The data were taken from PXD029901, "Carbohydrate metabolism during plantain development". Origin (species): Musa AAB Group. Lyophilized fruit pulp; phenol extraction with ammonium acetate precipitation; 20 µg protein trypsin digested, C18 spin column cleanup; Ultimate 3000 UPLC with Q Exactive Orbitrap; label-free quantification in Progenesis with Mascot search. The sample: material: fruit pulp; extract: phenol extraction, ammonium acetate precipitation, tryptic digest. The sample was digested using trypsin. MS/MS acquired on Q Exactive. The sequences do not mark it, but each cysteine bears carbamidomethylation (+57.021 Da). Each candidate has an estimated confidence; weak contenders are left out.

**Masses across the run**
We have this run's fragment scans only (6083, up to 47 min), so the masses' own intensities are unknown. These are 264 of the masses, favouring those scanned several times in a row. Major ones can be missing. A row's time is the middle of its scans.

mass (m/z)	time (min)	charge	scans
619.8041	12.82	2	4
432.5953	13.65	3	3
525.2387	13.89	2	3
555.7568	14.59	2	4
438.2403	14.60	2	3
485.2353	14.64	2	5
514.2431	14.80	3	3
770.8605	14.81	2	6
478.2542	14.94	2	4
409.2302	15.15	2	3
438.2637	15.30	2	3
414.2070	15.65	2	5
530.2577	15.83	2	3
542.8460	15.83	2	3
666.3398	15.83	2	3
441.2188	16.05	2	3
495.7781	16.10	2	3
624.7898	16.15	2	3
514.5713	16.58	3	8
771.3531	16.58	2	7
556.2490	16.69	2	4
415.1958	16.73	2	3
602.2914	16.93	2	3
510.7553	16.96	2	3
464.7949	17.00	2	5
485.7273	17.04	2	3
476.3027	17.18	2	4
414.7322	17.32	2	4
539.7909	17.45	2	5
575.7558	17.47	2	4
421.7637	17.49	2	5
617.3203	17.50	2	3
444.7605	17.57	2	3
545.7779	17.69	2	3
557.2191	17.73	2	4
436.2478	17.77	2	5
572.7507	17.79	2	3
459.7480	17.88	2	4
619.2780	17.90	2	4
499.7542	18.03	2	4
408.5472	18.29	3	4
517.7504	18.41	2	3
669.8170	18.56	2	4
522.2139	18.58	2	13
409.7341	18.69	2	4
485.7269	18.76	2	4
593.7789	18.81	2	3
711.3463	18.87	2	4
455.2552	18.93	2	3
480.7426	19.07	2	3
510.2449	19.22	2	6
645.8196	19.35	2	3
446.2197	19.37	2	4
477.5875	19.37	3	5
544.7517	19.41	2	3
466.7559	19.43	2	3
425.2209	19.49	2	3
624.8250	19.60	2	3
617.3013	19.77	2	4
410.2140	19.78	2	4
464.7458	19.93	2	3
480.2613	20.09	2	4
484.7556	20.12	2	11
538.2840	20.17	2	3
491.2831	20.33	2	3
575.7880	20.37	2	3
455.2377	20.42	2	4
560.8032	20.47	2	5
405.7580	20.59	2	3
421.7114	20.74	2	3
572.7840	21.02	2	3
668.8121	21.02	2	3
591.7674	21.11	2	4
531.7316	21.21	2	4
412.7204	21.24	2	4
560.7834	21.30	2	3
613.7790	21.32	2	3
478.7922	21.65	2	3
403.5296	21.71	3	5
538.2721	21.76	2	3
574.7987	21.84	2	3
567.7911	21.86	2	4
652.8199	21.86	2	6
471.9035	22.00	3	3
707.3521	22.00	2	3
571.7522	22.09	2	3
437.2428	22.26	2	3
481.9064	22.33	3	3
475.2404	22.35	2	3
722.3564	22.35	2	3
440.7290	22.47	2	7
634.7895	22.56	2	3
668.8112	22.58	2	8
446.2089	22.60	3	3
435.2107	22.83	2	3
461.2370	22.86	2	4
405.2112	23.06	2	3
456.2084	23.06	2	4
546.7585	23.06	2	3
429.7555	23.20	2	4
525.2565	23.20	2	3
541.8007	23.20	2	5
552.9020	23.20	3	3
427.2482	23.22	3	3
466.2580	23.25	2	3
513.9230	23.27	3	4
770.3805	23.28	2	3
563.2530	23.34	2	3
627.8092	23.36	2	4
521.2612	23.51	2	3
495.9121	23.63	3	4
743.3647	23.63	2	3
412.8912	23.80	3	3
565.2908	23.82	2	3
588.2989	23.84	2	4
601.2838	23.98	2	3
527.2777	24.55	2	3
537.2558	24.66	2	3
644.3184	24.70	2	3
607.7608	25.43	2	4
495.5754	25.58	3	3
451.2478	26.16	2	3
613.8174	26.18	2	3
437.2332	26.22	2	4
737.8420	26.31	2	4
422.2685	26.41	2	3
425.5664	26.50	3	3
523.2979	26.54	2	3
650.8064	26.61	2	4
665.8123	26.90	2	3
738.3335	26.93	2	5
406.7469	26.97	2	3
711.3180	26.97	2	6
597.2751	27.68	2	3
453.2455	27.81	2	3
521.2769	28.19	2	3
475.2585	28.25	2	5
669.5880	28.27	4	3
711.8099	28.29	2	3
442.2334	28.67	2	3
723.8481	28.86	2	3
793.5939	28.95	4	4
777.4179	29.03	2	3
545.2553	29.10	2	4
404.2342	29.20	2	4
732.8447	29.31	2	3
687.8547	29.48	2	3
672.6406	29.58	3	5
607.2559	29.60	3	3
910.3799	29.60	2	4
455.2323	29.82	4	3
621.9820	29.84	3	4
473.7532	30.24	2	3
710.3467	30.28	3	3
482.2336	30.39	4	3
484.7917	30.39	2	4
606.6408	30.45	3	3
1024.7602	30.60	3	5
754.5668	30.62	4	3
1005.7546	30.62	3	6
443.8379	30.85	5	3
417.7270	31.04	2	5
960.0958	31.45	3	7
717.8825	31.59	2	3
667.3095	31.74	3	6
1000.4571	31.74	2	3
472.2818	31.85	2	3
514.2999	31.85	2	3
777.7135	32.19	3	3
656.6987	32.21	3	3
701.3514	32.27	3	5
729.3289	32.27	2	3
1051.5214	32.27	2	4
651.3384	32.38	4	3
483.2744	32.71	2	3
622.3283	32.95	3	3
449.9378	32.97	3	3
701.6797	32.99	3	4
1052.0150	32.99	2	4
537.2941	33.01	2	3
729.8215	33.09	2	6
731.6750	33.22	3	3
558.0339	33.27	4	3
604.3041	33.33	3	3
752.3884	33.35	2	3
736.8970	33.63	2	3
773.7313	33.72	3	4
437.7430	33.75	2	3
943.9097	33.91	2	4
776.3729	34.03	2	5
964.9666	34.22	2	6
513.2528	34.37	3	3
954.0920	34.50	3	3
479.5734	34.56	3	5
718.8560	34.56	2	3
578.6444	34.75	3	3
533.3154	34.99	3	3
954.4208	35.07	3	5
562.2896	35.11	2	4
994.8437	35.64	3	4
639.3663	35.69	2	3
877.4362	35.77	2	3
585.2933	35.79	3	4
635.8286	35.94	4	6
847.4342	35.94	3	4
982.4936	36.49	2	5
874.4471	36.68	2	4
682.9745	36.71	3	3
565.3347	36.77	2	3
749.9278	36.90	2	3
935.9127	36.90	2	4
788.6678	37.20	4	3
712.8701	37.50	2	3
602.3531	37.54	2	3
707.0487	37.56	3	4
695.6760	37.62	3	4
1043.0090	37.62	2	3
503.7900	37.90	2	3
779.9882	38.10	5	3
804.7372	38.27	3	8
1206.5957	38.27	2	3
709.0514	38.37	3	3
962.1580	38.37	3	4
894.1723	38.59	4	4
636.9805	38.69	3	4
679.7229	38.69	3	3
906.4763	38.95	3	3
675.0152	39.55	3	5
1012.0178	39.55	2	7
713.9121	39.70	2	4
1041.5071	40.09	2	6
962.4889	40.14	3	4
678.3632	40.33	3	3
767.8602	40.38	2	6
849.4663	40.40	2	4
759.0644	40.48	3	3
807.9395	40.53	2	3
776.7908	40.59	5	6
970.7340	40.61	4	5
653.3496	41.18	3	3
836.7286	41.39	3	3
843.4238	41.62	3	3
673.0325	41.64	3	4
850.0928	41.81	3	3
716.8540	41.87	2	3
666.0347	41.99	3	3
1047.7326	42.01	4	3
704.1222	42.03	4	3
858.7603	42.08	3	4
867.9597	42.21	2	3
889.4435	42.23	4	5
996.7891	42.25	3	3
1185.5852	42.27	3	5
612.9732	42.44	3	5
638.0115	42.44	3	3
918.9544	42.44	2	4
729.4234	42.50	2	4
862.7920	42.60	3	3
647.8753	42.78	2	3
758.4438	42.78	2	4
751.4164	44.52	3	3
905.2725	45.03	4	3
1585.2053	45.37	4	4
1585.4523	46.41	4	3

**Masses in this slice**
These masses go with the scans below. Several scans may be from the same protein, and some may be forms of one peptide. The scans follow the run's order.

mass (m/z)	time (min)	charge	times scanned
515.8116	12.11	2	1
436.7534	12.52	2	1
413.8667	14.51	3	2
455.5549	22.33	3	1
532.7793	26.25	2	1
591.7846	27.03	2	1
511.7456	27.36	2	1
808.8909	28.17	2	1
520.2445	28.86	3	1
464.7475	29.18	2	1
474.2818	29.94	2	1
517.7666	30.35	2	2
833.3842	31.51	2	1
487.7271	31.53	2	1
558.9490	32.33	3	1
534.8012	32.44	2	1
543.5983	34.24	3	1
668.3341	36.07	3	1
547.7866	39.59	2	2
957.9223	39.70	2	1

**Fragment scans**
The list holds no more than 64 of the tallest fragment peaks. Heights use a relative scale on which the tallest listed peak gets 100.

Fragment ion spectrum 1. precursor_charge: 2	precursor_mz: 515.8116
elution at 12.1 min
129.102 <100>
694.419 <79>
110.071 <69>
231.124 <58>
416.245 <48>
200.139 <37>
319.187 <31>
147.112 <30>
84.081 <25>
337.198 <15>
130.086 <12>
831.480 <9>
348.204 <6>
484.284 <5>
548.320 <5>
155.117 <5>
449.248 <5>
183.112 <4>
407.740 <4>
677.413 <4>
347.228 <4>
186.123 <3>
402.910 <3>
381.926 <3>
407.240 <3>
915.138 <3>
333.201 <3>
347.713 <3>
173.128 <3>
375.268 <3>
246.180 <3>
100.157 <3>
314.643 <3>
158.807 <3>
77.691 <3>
Likeliest peptide: AKHPLHTVK
Estimated probability: 0.99
Fragment matches:
K-NH3 immonium 84.081
H immonium 110.071
y1-H2O 129.102
y1-NH3 130.086
y1 147.112
b2-NH3 183.112
b2 200.139
y2 246.180
b3-H2O 319.187
b3 337.198
y3 347.228
y6²⁺ 347.713
HPL internal 348.204
y7-H2O²⁺ 407.240
y7²⁺ 416.245
PLHT internal 449.248
y4 484.284
PLHTV internal 548.320
y6 694.419
y7 831.480

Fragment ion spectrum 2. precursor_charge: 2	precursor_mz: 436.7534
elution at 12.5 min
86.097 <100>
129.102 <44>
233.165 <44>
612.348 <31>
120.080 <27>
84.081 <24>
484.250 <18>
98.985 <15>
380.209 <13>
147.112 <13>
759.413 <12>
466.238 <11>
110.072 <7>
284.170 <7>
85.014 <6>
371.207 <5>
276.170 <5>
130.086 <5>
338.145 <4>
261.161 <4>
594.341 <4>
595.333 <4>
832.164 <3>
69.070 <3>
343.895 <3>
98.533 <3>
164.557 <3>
Likeliest peptide: IFKAEHK
Estimated probability: 0.90
Fragment matches:
K-NH3 immonium 84.081
L/I immonium 86.097
H immonium 110.072
F immonium 120.080
y1-H2O 129.102
y1-NH3 130.086
y1 147.112
a2 233.165
b2 261.161
FK internal 276.170
y2 284.170
AEH internal 338.145
y6-H2O²⁺ 371.207
y6²⁺ 380.209
y4-H2O 466.238
y4 484.250
y5-H2O 594.341
y5 612.348
y6 759.413

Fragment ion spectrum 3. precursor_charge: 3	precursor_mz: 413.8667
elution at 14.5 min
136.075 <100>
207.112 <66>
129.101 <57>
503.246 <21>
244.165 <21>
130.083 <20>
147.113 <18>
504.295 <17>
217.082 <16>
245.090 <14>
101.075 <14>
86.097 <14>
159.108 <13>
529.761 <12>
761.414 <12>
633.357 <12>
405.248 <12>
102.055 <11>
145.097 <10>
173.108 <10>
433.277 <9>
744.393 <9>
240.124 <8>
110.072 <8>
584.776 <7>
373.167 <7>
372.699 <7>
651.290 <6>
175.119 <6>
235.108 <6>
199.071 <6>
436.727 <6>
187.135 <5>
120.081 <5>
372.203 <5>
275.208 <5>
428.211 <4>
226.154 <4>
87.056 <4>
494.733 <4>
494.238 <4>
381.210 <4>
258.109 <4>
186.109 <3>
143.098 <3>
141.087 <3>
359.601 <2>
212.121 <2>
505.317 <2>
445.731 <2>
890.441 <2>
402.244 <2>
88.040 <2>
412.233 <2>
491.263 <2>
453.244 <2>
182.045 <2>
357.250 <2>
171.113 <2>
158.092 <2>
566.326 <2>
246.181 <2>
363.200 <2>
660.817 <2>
Likeliest peptide: SFFDLQEEPK
Estimated probability: 0.90
Fragment matches:
L/I immonium 86.097
D immonium 88.040
E immonium 102.055
F immonium 120.081
y1-H2O 129.101
y1 147.113
a2 207.112
y2-H2O 226.154
b2 235.108
y2 244.165
y6²⁺ 372.203
y8-H2O²⁺ 494.238
y8-NH3²⁺ 494.733
y8²⁺ 503.246

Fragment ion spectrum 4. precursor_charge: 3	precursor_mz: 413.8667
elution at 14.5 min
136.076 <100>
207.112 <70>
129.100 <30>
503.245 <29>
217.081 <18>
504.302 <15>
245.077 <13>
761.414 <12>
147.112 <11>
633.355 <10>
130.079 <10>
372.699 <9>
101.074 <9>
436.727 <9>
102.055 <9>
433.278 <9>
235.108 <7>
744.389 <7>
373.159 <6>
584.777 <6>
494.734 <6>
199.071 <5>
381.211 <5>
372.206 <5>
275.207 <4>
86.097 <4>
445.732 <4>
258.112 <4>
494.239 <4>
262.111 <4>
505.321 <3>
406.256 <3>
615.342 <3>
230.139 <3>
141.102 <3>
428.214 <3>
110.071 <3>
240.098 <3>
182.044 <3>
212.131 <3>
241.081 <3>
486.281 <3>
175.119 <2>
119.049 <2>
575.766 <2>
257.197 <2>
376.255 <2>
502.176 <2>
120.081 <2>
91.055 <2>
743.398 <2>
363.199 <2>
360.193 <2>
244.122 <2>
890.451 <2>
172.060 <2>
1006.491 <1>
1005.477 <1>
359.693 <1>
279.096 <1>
Likeliest peptide: SFFDLQEEPK
Estimated probability: 0.25
Fragment matches:
L/I immonium 86.097
E immonium 102.055
F immonium 120.081
y1 147.112
a2 207.112
b2 235.108
y6-H2O²⁺ 363.199
y6²⁺ 372.206
y8-H2O²⁺ 494.239
y8-NH3²⁺ 494.734
y8²⁺ 503.245
y6 743.398
y8 1005.477

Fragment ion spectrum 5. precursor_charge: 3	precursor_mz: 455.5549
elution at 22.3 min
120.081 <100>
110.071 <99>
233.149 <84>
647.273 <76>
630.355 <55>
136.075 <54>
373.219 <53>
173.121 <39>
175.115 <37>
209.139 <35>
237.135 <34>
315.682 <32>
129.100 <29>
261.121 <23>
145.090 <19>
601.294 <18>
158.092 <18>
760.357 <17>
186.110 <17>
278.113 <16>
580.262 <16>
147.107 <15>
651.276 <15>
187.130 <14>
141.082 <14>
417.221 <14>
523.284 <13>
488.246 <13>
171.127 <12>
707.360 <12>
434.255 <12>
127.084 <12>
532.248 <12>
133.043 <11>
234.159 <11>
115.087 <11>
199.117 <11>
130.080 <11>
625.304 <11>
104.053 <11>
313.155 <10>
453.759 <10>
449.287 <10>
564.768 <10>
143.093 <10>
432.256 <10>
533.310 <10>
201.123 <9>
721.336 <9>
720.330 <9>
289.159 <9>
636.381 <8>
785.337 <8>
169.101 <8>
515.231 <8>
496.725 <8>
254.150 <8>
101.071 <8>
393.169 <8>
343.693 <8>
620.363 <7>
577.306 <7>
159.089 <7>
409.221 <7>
Likeliest peptide: HVVLMCHDPTR
Estimated probability: 0.99
Fragment matches:
M immonium 104.053
H immonium 110.071
C(cam) immonium 133.043
y1-NH3 158.092
a2 209.139
b2 237.135
y5²⁺ 313.155
y3 373.219
y6²⁺ 393.169
b4 449.287
y4 488.246
b8²⁺ 496.725
y8²⁺ 515.231
y9²⁺ 564.768
y5 625.304
y6 785.337

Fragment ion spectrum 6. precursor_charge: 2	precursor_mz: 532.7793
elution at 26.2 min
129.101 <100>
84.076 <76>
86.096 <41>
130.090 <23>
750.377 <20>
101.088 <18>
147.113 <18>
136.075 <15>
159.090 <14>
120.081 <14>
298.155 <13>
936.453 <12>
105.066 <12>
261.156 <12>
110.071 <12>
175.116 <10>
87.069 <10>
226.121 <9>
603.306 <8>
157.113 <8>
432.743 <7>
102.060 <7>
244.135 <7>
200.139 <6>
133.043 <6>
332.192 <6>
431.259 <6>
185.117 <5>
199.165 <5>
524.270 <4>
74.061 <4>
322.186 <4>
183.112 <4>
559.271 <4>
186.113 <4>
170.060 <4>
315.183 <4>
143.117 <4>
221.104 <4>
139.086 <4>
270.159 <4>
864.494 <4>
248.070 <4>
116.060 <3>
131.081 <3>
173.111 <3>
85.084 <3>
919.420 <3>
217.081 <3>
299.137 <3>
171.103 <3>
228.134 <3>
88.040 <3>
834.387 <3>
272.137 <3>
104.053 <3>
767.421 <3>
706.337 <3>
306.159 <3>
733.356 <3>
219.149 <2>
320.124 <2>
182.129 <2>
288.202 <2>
Likeliest peptide: KWFGDVANK
Estimated probability: 0.99
Fragment matches:
D immonium 88.040
F immonium 120.081
y1-H2O 129.101
y1 147.113
W immonium 159.090
y2 261.156
b2-NH3 298.155
b2 315.183
FGD internal 320.124
y3 332.192
y4 431.259
prec-NH3²⁺ 524.270
y6 603.306
b6 733.356
y7 750.377
y8-NH3 919.420
y8 936.453

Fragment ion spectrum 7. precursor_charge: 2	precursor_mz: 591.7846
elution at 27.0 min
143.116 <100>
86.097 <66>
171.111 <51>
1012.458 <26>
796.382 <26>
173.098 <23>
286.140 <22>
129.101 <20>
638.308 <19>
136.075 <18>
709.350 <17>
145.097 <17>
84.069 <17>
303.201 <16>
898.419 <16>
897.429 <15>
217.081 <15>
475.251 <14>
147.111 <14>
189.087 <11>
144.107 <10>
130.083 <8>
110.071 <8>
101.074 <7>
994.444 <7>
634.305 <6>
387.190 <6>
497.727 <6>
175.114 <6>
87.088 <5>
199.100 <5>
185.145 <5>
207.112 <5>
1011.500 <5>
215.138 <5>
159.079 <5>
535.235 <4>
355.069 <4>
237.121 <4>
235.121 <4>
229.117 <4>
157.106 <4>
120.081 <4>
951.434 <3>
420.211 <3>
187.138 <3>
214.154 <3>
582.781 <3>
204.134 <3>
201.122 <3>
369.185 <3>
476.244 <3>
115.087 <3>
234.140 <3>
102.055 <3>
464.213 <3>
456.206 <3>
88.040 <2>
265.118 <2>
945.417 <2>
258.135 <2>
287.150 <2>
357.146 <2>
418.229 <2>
Likeliest peptide: GLDTSAYGDGVK
Estimated probability: 0.99
Fragment matches:
L/I immonium 86.097
D immonium 88.040
y1-H2O 129.101
Y immonium 136.075
a2 143.116
y1 147.111
b2 171.111
TS internal 189.087
LD-CO internal 201.122
DT internal 217.081
LD internal 229.117
b3 286.140
y3 303.201
b4 387.190
y4 418.229
b5-H2O 456.206
y5 475.251
y10-H2O²⁺ 497.727
prec-H2O²⁺ 582.781
y6 638.308
y7 709.350
y8 796.382
y9 897.429
y10-H2O 994.444
y10 1012.458

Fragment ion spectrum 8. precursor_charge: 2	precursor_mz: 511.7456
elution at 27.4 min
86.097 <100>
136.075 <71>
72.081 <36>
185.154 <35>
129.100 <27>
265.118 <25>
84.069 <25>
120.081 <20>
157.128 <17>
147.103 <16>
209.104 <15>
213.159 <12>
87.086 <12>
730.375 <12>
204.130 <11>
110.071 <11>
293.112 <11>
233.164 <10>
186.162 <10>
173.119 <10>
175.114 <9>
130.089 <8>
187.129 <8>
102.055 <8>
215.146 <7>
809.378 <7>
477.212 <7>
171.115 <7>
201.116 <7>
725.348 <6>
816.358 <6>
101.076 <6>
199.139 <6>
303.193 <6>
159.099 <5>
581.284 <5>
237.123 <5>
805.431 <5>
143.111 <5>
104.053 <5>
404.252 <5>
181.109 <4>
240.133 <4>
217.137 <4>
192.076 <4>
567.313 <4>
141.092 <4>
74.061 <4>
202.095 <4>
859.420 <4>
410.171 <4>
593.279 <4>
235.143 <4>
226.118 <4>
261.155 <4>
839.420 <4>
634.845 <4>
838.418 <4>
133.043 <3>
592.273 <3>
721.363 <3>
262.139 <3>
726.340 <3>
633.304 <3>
Likeliest peptide: YEYYTVGK
Estimated probability: 0.98
Fragment matches:
V immonium 72.081
T immonium 74.061
E immonium 102.055
y1-H2O 129.100
y1-NH3 130.089
Y immonium 136.075
a2 265.118
b2 293.112
y4 404.252
y5 567.313
y6 730.375
y7 859.420

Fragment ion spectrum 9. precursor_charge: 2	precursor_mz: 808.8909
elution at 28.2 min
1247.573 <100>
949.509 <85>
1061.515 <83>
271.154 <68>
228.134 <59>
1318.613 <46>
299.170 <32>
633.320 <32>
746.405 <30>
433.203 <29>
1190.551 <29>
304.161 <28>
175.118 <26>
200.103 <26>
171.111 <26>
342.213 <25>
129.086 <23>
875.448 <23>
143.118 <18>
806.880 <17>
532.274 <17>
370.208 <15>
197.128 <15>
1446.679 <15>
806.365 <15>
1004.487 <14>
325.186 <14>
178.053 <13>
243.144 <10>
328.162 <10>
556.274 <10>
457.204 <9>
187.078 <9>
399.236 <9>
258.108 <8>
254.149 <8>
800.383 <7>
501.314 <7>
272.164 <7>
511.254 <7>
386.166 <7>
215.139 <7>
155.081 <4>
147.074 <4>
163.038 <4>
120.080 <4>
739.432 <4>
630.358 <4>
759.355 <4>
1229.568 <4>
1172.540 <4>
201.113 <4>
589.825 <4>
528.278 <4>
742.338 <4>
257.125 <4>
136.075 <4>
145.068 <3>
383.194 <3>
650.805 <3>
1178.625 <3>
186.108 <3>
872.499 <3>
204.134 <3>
Likeliest peptide: VAGAAGEGEELTVEER
Estimated probability: 0.99
Fragment matches:
a2 143.118
b2 171.111
y1 175.118
LT-H2O internal 197.128
AGA internal 200.103
LT internal 215.139
b3 228.134
GAAG internal 257.125
AGE internal 258.108
b4 299.170
y2 304.161
a5 342.213
b5 370.208
y3 433.203
a7 528.278
y4 532.274
b7 556.274
y5 633.320
y12-H2O²⁺ 650.805
b9 742.338
y6 746.405
y15²⁺ 759.355
prec-NH3²⁺ 800.383
y7 875.448
y8 1004.487
y9 1061.515
y10-H2O 1172.540
y10 1190.551
y11-H2O 1229.568
y11 1247.573
y12 1318.613
y14 1446.679

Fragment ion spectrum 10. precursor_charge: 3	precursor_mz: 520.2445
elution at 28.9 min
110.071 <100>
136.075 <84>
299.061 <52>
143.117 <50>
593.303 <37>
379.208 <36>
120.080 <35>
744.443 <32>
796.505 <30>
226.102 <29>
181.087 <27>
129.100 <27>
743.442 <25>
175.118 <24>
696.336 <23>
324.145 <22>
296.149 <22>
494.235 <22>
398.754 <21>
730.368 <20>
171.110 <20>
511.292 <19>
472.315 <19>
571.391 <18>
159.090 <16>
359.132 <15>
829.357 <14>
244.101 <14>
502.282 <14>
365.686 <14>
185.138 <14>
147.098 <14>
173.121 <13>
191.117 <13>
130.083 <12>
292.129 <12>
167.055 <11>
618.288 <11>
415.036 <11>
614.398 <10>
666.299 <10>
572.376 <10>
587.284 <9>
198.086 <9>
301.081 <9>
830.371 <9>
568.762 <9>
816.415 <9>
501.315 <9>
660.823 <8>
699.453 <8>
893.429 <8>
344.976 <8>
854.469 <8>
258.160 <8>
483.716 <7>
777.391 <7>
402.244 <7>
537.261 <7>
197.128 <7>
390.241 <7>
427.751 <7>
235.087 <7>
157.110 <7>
Likeliest peptide: HWVNEYHVDGFR
Estimated probability: 0.99
Fragment matches:
H immonium 110.071
F immonium 120.080
Y immonium 136.075
y1-H2O 157.110
W immonium 159.090
y1 175.118
a2 296.149
b2 324.145
y6²⁺ 365.686
y3 379.208
b7²⁺ 483.716
y4 494.235
b4 537.261
y9²⁺ 568.762
y5 593.303
y10²⁺ 618.288
b5 666.299
y6 730.368
b6 829.357
y7 893.429

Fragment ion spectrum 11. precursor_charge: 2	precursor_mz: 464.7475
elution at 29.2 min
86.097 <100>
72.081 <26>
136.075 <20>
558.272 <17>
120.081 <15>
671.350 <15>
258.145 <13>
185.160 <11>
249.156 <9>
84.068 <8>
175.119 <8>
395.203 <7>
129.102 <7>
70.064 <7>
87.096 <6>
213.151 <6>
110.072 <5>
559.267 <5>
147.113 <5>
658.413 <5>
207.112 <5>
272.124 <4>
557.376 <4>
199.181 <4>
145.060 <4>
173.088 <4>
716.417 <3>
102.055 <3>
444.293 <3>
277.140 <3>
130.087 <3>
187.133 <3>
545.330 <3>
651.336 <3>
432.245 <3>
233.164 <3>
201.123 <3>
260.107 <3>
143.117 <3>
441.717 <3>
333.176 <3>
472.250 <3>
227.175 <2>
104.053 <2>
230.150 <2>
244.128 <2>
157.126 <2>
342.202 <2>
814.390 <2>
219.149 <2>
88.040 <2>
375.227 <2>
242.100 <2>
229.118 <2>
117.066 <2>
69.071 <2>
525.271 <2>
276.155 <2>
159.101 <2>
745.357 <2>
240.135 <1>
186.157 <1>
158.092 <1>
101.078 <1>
Likeliest peptide: SGILYGYR
Estimated probability: 0.99
Fragment matches:
L/I immonium 86.097
a2 117.066
Y immonium 136.075
b2 145.060
y1-NH3 158.092
y1 175.119
IL-CO internal 199.181
IL internal 227.175
a3 230.150
b3-H2O 240.135
b3 258.145
y3 395.203
y4 558.272
y5 671.350

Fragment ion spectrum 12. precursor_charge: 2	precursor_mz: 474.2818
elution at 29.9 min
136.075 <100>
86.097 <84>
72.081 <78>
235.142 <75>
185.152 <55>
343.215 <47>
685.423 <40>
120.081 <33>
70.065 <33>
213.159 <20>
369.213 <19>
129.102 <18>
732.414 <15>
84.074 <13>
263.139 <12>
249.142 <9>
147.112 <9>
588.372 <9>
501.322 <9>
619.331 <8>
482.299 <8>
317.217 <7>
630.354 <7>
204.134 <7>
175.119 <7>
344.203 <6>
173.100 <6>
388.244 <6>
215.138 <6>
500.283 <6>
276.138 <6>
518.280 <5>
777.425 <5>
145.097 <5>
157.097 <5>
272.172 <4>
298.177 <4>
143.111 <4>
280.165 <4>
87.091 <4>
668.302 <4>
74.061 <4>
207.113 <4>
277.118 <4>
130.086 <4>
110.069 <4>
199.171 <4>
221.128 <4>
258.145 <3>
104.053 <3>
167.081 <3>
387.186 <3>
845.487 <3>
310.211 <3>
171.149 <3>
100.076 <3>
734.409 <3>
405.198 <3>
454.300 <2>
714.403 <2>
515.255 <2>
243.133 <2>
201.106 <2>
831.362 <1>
Likeliest peptide: VYPSLAIGK
Estimated probability: 0.98
Fragment matches:
P immonium 70.065
V immonium 72.081
L/I immonium 86.097
y1-H2O 129.102
y1-NH3 130.086
Y immonium 136.075
y1 147.112
y2 204.134
a2 235.142
b2 263.139
PSL-H2O internal 280.165
PSL internal 298.177
y3 317.217
y7²⁺ 343.215
PSLA internal 369.213
PSLAI internal 482.299
y6 588.372
y7 685.423

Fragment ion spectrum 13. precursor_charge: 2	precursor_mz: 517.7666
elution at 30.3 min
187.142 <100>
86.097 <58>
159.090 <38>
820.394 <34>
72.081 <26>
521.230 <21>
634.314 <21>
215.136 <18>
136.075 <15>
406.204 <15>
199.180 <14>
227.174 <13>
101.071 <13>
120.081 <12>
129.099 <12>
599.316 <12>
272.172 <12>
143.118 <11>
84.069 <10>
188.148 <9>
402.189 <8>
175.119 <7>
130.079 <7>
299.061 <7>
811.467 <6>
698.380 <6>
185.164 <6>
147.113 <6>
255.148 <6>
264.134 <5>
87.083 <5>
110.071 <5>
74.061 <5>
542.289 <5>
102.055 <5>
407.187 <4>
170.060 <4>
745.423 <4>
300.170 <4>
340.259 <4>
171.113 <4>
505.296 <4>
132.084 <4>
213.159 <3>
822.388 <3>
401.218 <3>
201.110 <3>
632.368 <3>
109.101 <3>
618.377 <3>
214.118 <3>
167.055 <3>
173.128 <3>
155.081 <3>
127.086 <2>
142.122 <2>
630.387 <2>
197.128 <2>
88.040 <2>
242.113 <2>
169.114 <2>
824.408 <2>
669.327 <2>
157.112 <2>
Likeliest peptide: TIWLDSSGR
Estimated probability: 0.99
Fragment matches:
a1 74.061
L/I immonium 86.097
D immonium 88.040
W immonium 159.090
y1 175.119
a2 187.142
a2 isotope 188.148
b2-H2O 197.128
b2 215.136
IW internal 300.170
b3 401.218
y7-NH3²⁺ 402.189
y4 406.204
y5 521.230
y6 634.314
y7 820.394

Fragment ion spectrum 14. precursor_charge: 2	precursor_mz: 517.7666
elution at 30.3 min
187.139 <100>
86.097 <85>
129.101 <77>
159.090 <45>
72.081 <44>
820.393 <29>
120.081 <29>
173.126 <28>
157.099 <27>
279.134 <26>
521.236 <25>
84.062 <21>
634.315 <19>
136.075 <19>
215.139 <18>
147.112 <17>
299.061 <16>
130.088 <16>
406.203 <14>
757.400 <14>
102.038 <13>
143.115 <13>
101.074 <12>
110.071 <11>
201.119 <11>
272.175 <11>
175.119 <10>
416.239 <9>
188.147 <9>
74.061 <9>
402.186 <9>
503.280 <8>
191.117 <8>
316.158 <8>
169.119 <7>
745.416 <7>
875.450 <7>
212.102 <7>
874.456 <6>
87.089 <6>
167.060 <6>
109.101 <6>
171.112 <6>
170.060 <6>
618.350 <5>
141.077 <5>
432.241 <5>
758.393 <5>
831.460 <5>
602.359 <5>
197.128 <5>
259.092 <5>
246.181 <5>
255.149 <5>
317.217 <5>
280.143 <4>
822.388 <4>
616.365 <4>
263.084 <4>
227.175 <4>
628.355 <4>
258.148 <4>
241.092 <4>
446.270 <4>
The same precursor as scan 13 and at about the same time. Recurring here: that scan's b2, y1, y4, y5, y6 and y7.
Likeliest peptide: TIWLDSSGR
Estimated probability: 0.99
Fragment matches:
a1 74.061
L/I immonium 86.097
W immonium 159.090
y1 175.119
b2-H2O 197.128
b2 215.139
y7-NH3²⁺ 402.186
y4 406.203
y5 521.236
y6 634.315
y7 820.393

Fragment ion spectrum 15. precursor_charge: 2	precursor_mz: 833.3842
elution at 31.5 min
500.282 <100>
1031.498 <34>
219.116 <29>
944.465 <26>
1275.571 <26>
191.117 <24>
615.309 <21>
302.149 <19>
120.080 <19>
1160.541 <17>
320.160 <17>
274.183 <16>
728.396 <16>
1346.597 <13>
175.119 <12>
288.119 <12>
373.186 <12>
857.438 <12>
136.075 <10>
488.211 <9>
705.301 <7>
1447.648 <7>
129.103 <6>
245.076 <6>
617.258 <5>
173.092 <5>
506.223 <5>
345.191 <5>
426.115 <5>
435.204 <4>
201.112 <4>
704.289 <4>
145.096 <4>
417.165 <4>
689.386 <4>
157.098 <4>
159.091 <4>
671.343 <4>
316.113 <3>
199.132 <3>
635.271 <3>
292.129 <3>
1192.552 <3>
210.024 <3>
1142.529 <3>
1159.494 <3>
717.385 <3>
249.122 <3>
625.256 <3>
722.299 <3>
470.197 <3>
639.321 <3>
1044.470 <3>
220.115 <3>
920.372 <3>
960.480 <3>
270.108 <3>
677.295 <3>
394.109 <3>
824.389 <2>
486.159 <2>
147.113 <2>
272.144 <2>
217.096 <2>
Likeliest peptide: AFTADESSELDPEVR
Estimated probability: 0.99
Fragment matches:
F immonium 120.080
TA-CO internal 145.096
TA internal 173.092
y1 175.119
a2 191.117
b2 219.116
DE internal 245.076
FT internal 249.122
TAD-H2O internal 270.108
y2 274.183
TAD internal 288.119
b3-H2O 302.149
ADE internal 316.113
b3 320.160
b4-H2O 373.186
b5-H2O 488.211
y4 500.282
b5 506.223
y5 615.309
b6-H2O 617.258
b6 635.271
b7-H2O 704.289
b7 722.299
y6 728.396
prec-H2O²⁺ 824.389
y7 857.438
b9-H2O 920.372
y8 944.465
y9 1031.498
y10-H2O 1142.529
y10 1160.541
y11 1275.571
y12 1346.597
y13 1447.648

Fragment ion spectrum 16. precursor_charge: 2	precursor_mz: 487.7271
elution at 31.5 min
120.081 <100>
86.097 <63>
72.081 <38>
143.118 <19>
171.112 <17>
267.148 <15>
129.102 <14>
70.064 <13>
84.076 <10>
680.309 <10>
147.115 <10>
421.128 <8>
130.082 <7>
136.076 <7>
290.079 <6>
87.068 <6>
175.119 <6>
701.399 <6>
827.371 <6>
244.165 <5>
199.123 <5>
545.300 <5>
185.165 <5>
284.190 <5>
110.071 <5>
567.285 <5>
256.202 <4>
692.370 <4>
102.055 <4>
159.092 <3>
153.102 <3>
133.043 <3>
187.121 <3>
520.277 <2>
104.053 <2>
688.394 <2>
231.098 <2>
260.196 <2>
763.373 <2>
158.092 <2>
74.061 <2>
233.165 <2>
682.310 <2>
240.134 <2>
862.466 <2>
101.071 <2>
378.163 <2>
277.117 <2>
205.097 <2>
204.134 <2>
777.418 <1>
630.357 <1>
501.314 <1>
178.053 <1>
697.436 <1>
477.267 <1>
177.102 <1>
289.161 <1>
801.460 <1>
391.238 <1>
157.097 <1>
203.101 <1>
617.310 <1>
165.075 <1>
Likeliest peptide: FFCEMIK
Estimated probability: 0.99
Fragment matches:
L/I immonium 86.097
E immonium 102.055
M immonium 104.053
F immonium 120.081
y1-H2O 129.102
C(cam) immonium 133.043
y1 147.115
y2 260.196
a2 267.148
CE internal 290.079
y3 391.238
y4 520.277
y5 680.309
y6 827.371

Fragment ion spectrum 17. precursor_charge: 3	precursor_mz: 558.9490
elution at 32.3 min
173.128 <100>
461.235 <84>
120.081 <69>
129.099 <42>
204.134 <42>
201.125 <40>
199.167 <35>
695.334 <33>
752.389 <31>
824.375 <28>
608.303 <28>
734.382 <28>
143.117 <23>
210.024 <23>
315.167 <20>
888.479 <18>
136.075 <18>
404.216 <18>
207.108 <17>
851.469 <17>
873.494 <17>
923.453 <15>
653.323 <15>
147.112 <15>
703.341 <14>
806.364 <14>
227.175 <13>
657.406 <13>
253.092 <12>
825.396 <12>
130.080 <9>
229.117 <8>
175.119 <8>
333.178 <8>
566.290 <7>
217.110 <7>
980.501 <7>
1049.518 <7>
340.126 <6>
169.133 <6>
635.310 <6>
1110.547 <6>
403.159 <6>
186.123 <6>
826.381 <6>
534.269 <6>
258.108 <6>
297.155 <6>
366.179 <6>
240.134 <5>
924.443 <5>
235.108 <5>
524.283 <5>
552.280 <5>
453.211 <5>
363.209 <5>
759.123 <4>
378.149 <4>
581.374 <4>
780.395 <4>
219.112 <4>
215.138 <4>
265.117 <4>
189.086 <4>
Likeliest peptide: SLIDHSVVESFGAEGK
Estimated probability: 0.99
Fragment matches:
F immonium 120.081
y1 147.112
a2 173.128
y2-H2O 186.123
b2 201.125
y2 204.134
LI internal 227.175
ID internal 229.117
SF internal 235.108
DH internal 253.092
GAE internal 258.108
y3-H2O 315.167
y3 333.178
DHS internal 340.126
IDH internal 366.179
y4 404.216
IDHS internal 453.211
y5 461.235
b10²⁺ 534.269
b5 566.290
y6 608.303
b6-H2O 635.310
b6 653.323
y7 695.334
b7-H2O 734.382
b7 752.389
y8-H2O 806.364
y8 824.375
b8 851.469
y9 923.453
b9 980.501
b10-H2O 1049.518

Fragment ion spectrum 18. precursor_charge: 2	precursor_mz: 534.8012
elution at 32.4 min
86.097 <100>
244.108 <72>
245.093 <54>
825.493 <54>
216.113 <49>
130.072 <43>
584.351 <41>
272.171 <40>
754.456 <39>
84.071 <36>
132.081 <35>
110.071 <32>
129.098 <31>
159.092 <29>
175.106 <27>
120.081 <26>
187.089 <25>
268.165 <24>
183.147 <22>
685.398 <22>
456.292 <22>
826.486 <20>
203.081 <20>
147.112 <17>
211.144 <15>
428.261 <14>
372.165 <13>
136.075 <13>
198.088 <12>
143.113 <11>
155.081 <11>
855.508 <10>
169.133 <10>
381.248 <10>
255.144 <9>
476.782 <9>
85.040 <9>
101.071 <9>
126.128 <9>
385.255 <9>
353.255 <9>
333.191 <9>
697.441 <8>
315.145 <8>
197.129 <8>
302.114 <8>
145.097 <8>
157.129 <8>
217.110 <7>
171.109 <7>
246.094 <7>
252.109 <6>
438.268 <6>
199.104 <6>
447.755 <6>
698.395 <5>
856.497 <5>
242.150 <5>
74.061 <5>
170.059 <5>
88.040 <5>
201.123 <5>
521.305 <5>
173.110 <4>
Likeliest peptide: GWAGIQAIPR
Estimated probability: 0.99
Fragment matches:
L/I immonium 86.097
Q immonium 101.071
W immonium 159.092
IP internal 211.144
a2 216.113
IQ internal 242.150
b2 244.108
y2-NH3 255.144
y2 272.171
b3 315.145
b4 372.165
y3 385.255
y4 456.292
y5 584.351
y6 697.441
y7 754.456
y8 825.493

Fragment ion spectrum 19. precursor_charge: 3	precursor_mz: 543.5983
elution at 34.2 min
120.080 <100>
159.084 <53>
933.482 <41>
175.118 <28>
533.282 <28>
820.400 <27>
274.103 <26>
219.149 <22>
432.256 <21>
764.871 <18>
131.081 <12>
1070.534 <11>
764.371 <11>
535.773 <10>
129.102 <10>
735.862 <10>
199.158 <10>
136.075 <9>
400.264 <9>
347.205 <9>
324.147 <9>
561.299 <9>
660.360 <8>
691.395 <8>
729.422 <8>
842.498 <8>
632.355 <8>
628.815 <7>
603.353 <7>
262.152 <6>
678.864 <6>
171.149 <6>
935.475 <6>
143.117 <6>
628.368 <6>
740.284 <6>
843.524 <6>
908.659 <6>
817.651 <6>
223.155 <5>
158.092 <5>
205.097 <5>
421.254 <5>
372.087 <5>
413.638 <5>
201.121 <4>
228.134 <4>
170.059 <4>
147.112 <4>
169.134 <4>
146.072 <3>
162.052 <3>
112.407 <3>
Likeliest peptide: TGDVWHICVEGLSR
Estimated probability: 0.99
Fragment matches:
a2 131.081
y1-NH3 158.092
y1 175.118
y2 262.152
b3 274.103
y4 432.256
y9²⁺ 535.773
y5 561.299
y10²⁺ 628.815
y6 660.360
y12²⁺ 735.862
y13²⁺ 764.371
y13²⁺ isotope 764.871
y7 820.400
y8 933.482
y9 1070.534

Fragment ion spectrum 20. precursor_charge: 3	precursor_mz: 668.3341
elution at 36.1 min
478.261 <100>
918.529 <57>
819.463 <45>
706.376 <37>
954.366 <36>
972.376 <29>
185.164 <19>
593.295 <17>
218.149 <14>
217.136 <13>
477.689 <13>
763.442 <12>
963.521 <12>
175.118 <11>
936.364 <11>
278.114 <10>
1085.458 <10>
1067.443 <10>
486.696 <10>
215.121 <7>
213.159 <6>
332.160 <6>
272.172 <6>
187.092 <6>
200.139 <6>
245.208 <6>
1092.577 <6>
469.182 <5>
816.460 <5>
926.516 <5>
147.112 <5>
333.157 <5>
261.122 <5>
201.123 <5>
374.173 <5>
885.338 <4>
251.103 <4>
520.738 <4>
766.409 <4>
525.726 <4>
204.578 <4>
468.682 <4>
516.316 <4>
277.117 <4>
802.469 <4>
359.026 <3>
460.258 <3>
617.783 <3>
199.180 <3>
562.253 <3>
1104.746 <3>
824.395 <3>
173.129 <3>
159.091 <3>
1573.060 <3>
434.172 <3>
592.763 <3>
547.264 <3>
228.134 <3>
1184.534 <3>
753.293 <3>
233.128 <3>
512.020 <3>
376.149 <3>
Likeliest peptide: EQGHGFDNSIVLLDPYAK
Estimated probability: 0.99
Fragment matches:
y1 147.112
IV-CO internal 185.164
y2-H2O 200.139
y2-NH3 201.123
IV internal 213.159
y2 218.149
PY-CO internal 233.128
PY internal 261.122
PYA internal 332.160
DPY internal 376.149
b4-H2O 434.172
b9-H2O²⁺ 477.689
y4 478.261
b9²⁺ 486.696
y9²⁺ 516.316
b11²⁺ 592.763
y5 593.295
y6 706.376
b7-H2O 753.293
y7 819.463
b8 885.338
y8 918.529
b9-H2O 954.366
b9 972.376
b10-H2O 1067.443
b10 1085.458
b11 1184.534

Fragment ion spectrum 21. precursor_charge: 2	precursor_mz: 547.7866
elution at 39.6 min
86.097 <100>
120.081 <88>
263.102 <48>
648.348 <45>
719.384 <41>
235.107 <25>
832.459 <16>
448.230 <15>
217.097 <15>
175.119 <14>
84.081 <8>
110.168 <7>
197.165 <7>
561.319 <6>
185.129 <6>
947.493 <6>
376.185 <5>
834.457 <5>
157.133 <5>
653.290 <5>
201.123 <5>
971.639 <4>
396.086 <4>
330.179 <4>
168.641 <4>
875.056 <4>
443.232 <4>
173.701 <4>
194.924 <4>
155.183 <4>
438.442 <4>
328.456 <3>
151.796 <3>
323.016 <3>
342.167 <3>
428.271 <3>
Likeliest peptide: FDLASILCR
Estimated probability: 0.99
Fragment matches:
L/I immonium 86.097
F immonium 120.081
LA-CO internal 157.133
y1 175.119
LA internal 185.129
SI internal 201.123
a2 235.107
b2 263.102
b3 376.185
y3 448.230
y4 561.319
y5 648.348
y6 719.384
y7 832.459
y8 947.493

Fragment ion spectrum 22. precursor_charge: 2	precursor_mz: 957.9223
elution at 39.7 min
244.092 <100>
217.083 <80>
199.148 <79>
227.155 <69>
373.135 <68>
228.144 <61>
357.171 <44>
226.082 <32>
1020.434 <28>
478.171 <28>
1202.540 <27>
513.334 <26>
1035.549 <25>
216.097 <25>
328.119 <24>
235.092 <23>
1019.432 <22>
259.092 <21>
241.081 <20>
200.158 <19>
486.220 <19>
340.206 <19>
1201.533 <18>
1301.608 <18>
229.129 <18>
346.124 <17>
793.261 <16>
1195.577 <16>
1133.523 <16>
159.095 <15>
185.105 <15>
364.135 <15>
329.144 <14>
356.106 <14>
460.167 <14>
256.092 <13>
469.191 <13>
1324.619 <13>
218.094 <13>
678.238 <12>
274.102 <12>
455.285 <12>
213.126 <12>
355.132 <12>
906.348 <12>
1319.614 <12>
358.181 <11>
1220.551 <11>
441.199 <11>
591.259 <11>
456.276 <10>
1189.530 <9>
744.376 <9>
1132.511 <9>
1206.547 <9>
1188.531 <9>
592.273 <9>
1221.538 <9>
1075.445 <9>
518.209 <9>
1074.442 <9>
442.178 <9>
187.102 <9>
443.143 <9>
Likeliest peptide: DTGMWECPDFYPVAVK
Estimated probability: 0.90
Fragment matches:
b2 217.083
b3-H2O 256.092
b3 274.102
y5 513.334
y9 1035.549
y10 1195.577
y11 1324.619

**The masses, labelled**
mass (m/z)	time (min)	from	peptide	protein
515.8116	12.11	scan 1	AKHPLHTVK	(wild Malaysian banana) hypothetical protein (A0A8D7FF70)
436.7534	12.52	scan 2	IFKAEHK	(wild Malaysian banana) hypothetical protein (A0A8D7FF70)
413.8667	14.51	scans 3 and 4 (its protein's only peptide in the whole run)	SFFDLQEEPK	Large ribosomal subunit protein uL1c (A0A804I570) (rests on one peptide)
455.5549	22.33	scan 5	HVVLMCHDPTR	(wild Malaysian banana) hypothetical protein (A0A8D7FF70)
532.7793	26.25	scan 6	KWFGDVANK	isoamylase (A0A8D7F077)
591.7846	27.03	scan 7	GLDTSAYGDGVK	(wild Malaysian banana) hypothetical protein (A0A8D7FF70)
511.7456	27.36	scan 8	YEYYTVGK	a variant or close relative of (wild Malaysian banana) hypothetical protein (A0A8D7FF70)
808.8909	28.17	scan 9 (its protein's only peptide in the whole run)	VAGAAGEGEELTVEER	(wild Malaysian banana) hypothetical protein (A0A804JXU8) (rests on one peptide)
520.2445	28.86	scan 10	HWVNEYHVDGFR	isoamylase (A0A8D7F077)
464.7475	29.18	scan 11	SGILYGYR	isoamylase (A0A8D7F077)
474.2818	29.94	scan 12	VYPSLAIGK	(wild Malaysian banana) hypothetical protein (A0A8D7FF70)
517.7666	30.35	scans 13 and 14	TIWLDSSGR	(wild Malaysian banana) hypothetical protein (A0A8D7FF70)
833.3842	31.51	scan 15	AFTADESSELDPEVR	isoamylase (A0A8D7F077)
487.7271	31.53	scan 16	FFCEMIK	isoamylase (A0A8D7F077)
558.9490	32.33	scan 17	SLIDHSVVESFGAEGK	(wild Malaysian banana) hypothetical protein (A0A8D7FF70)
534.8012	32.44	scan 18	GWAGIQAIPR	(wild Malaysian banana) hypothetical protein (A0A8D7FF70)
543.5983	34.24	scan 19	TGDVWHICVEGLSR	isoamylase (A0A8D7F077)
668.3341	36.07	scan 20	EQGHGFDNSIVLLDPYAK	isoamylase (A0A8D7F077)
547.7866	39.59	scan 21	FDLASILCR	isoamylase (A0A8D7F077)
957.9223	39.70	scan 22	DTGMWECPDFYPVAVK	(wild Malaysian banana) hypothetical protein (A0A8D7FF70)

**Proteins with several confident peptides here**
- Scans 1, 2, 5, 7, 8, 12, 13, 14, 17, 18 and 22: 10 peptides of (wild Malaysian banana) hypothetical protein (GSMUA_318710.1, A0A8D7FF70, Musa acuminata) or of its close relatives.
- Scans 6, 10, 11, 15, 16, 19, 20 and 21: 8 peptides of isoamylase (GSMUA_232730.1, A0A8D7F077, Musa acuminata). These scans cover residues 170-191, 199-216, 222-230, 270-284, 442-462 and 675-681 of its 792 residues.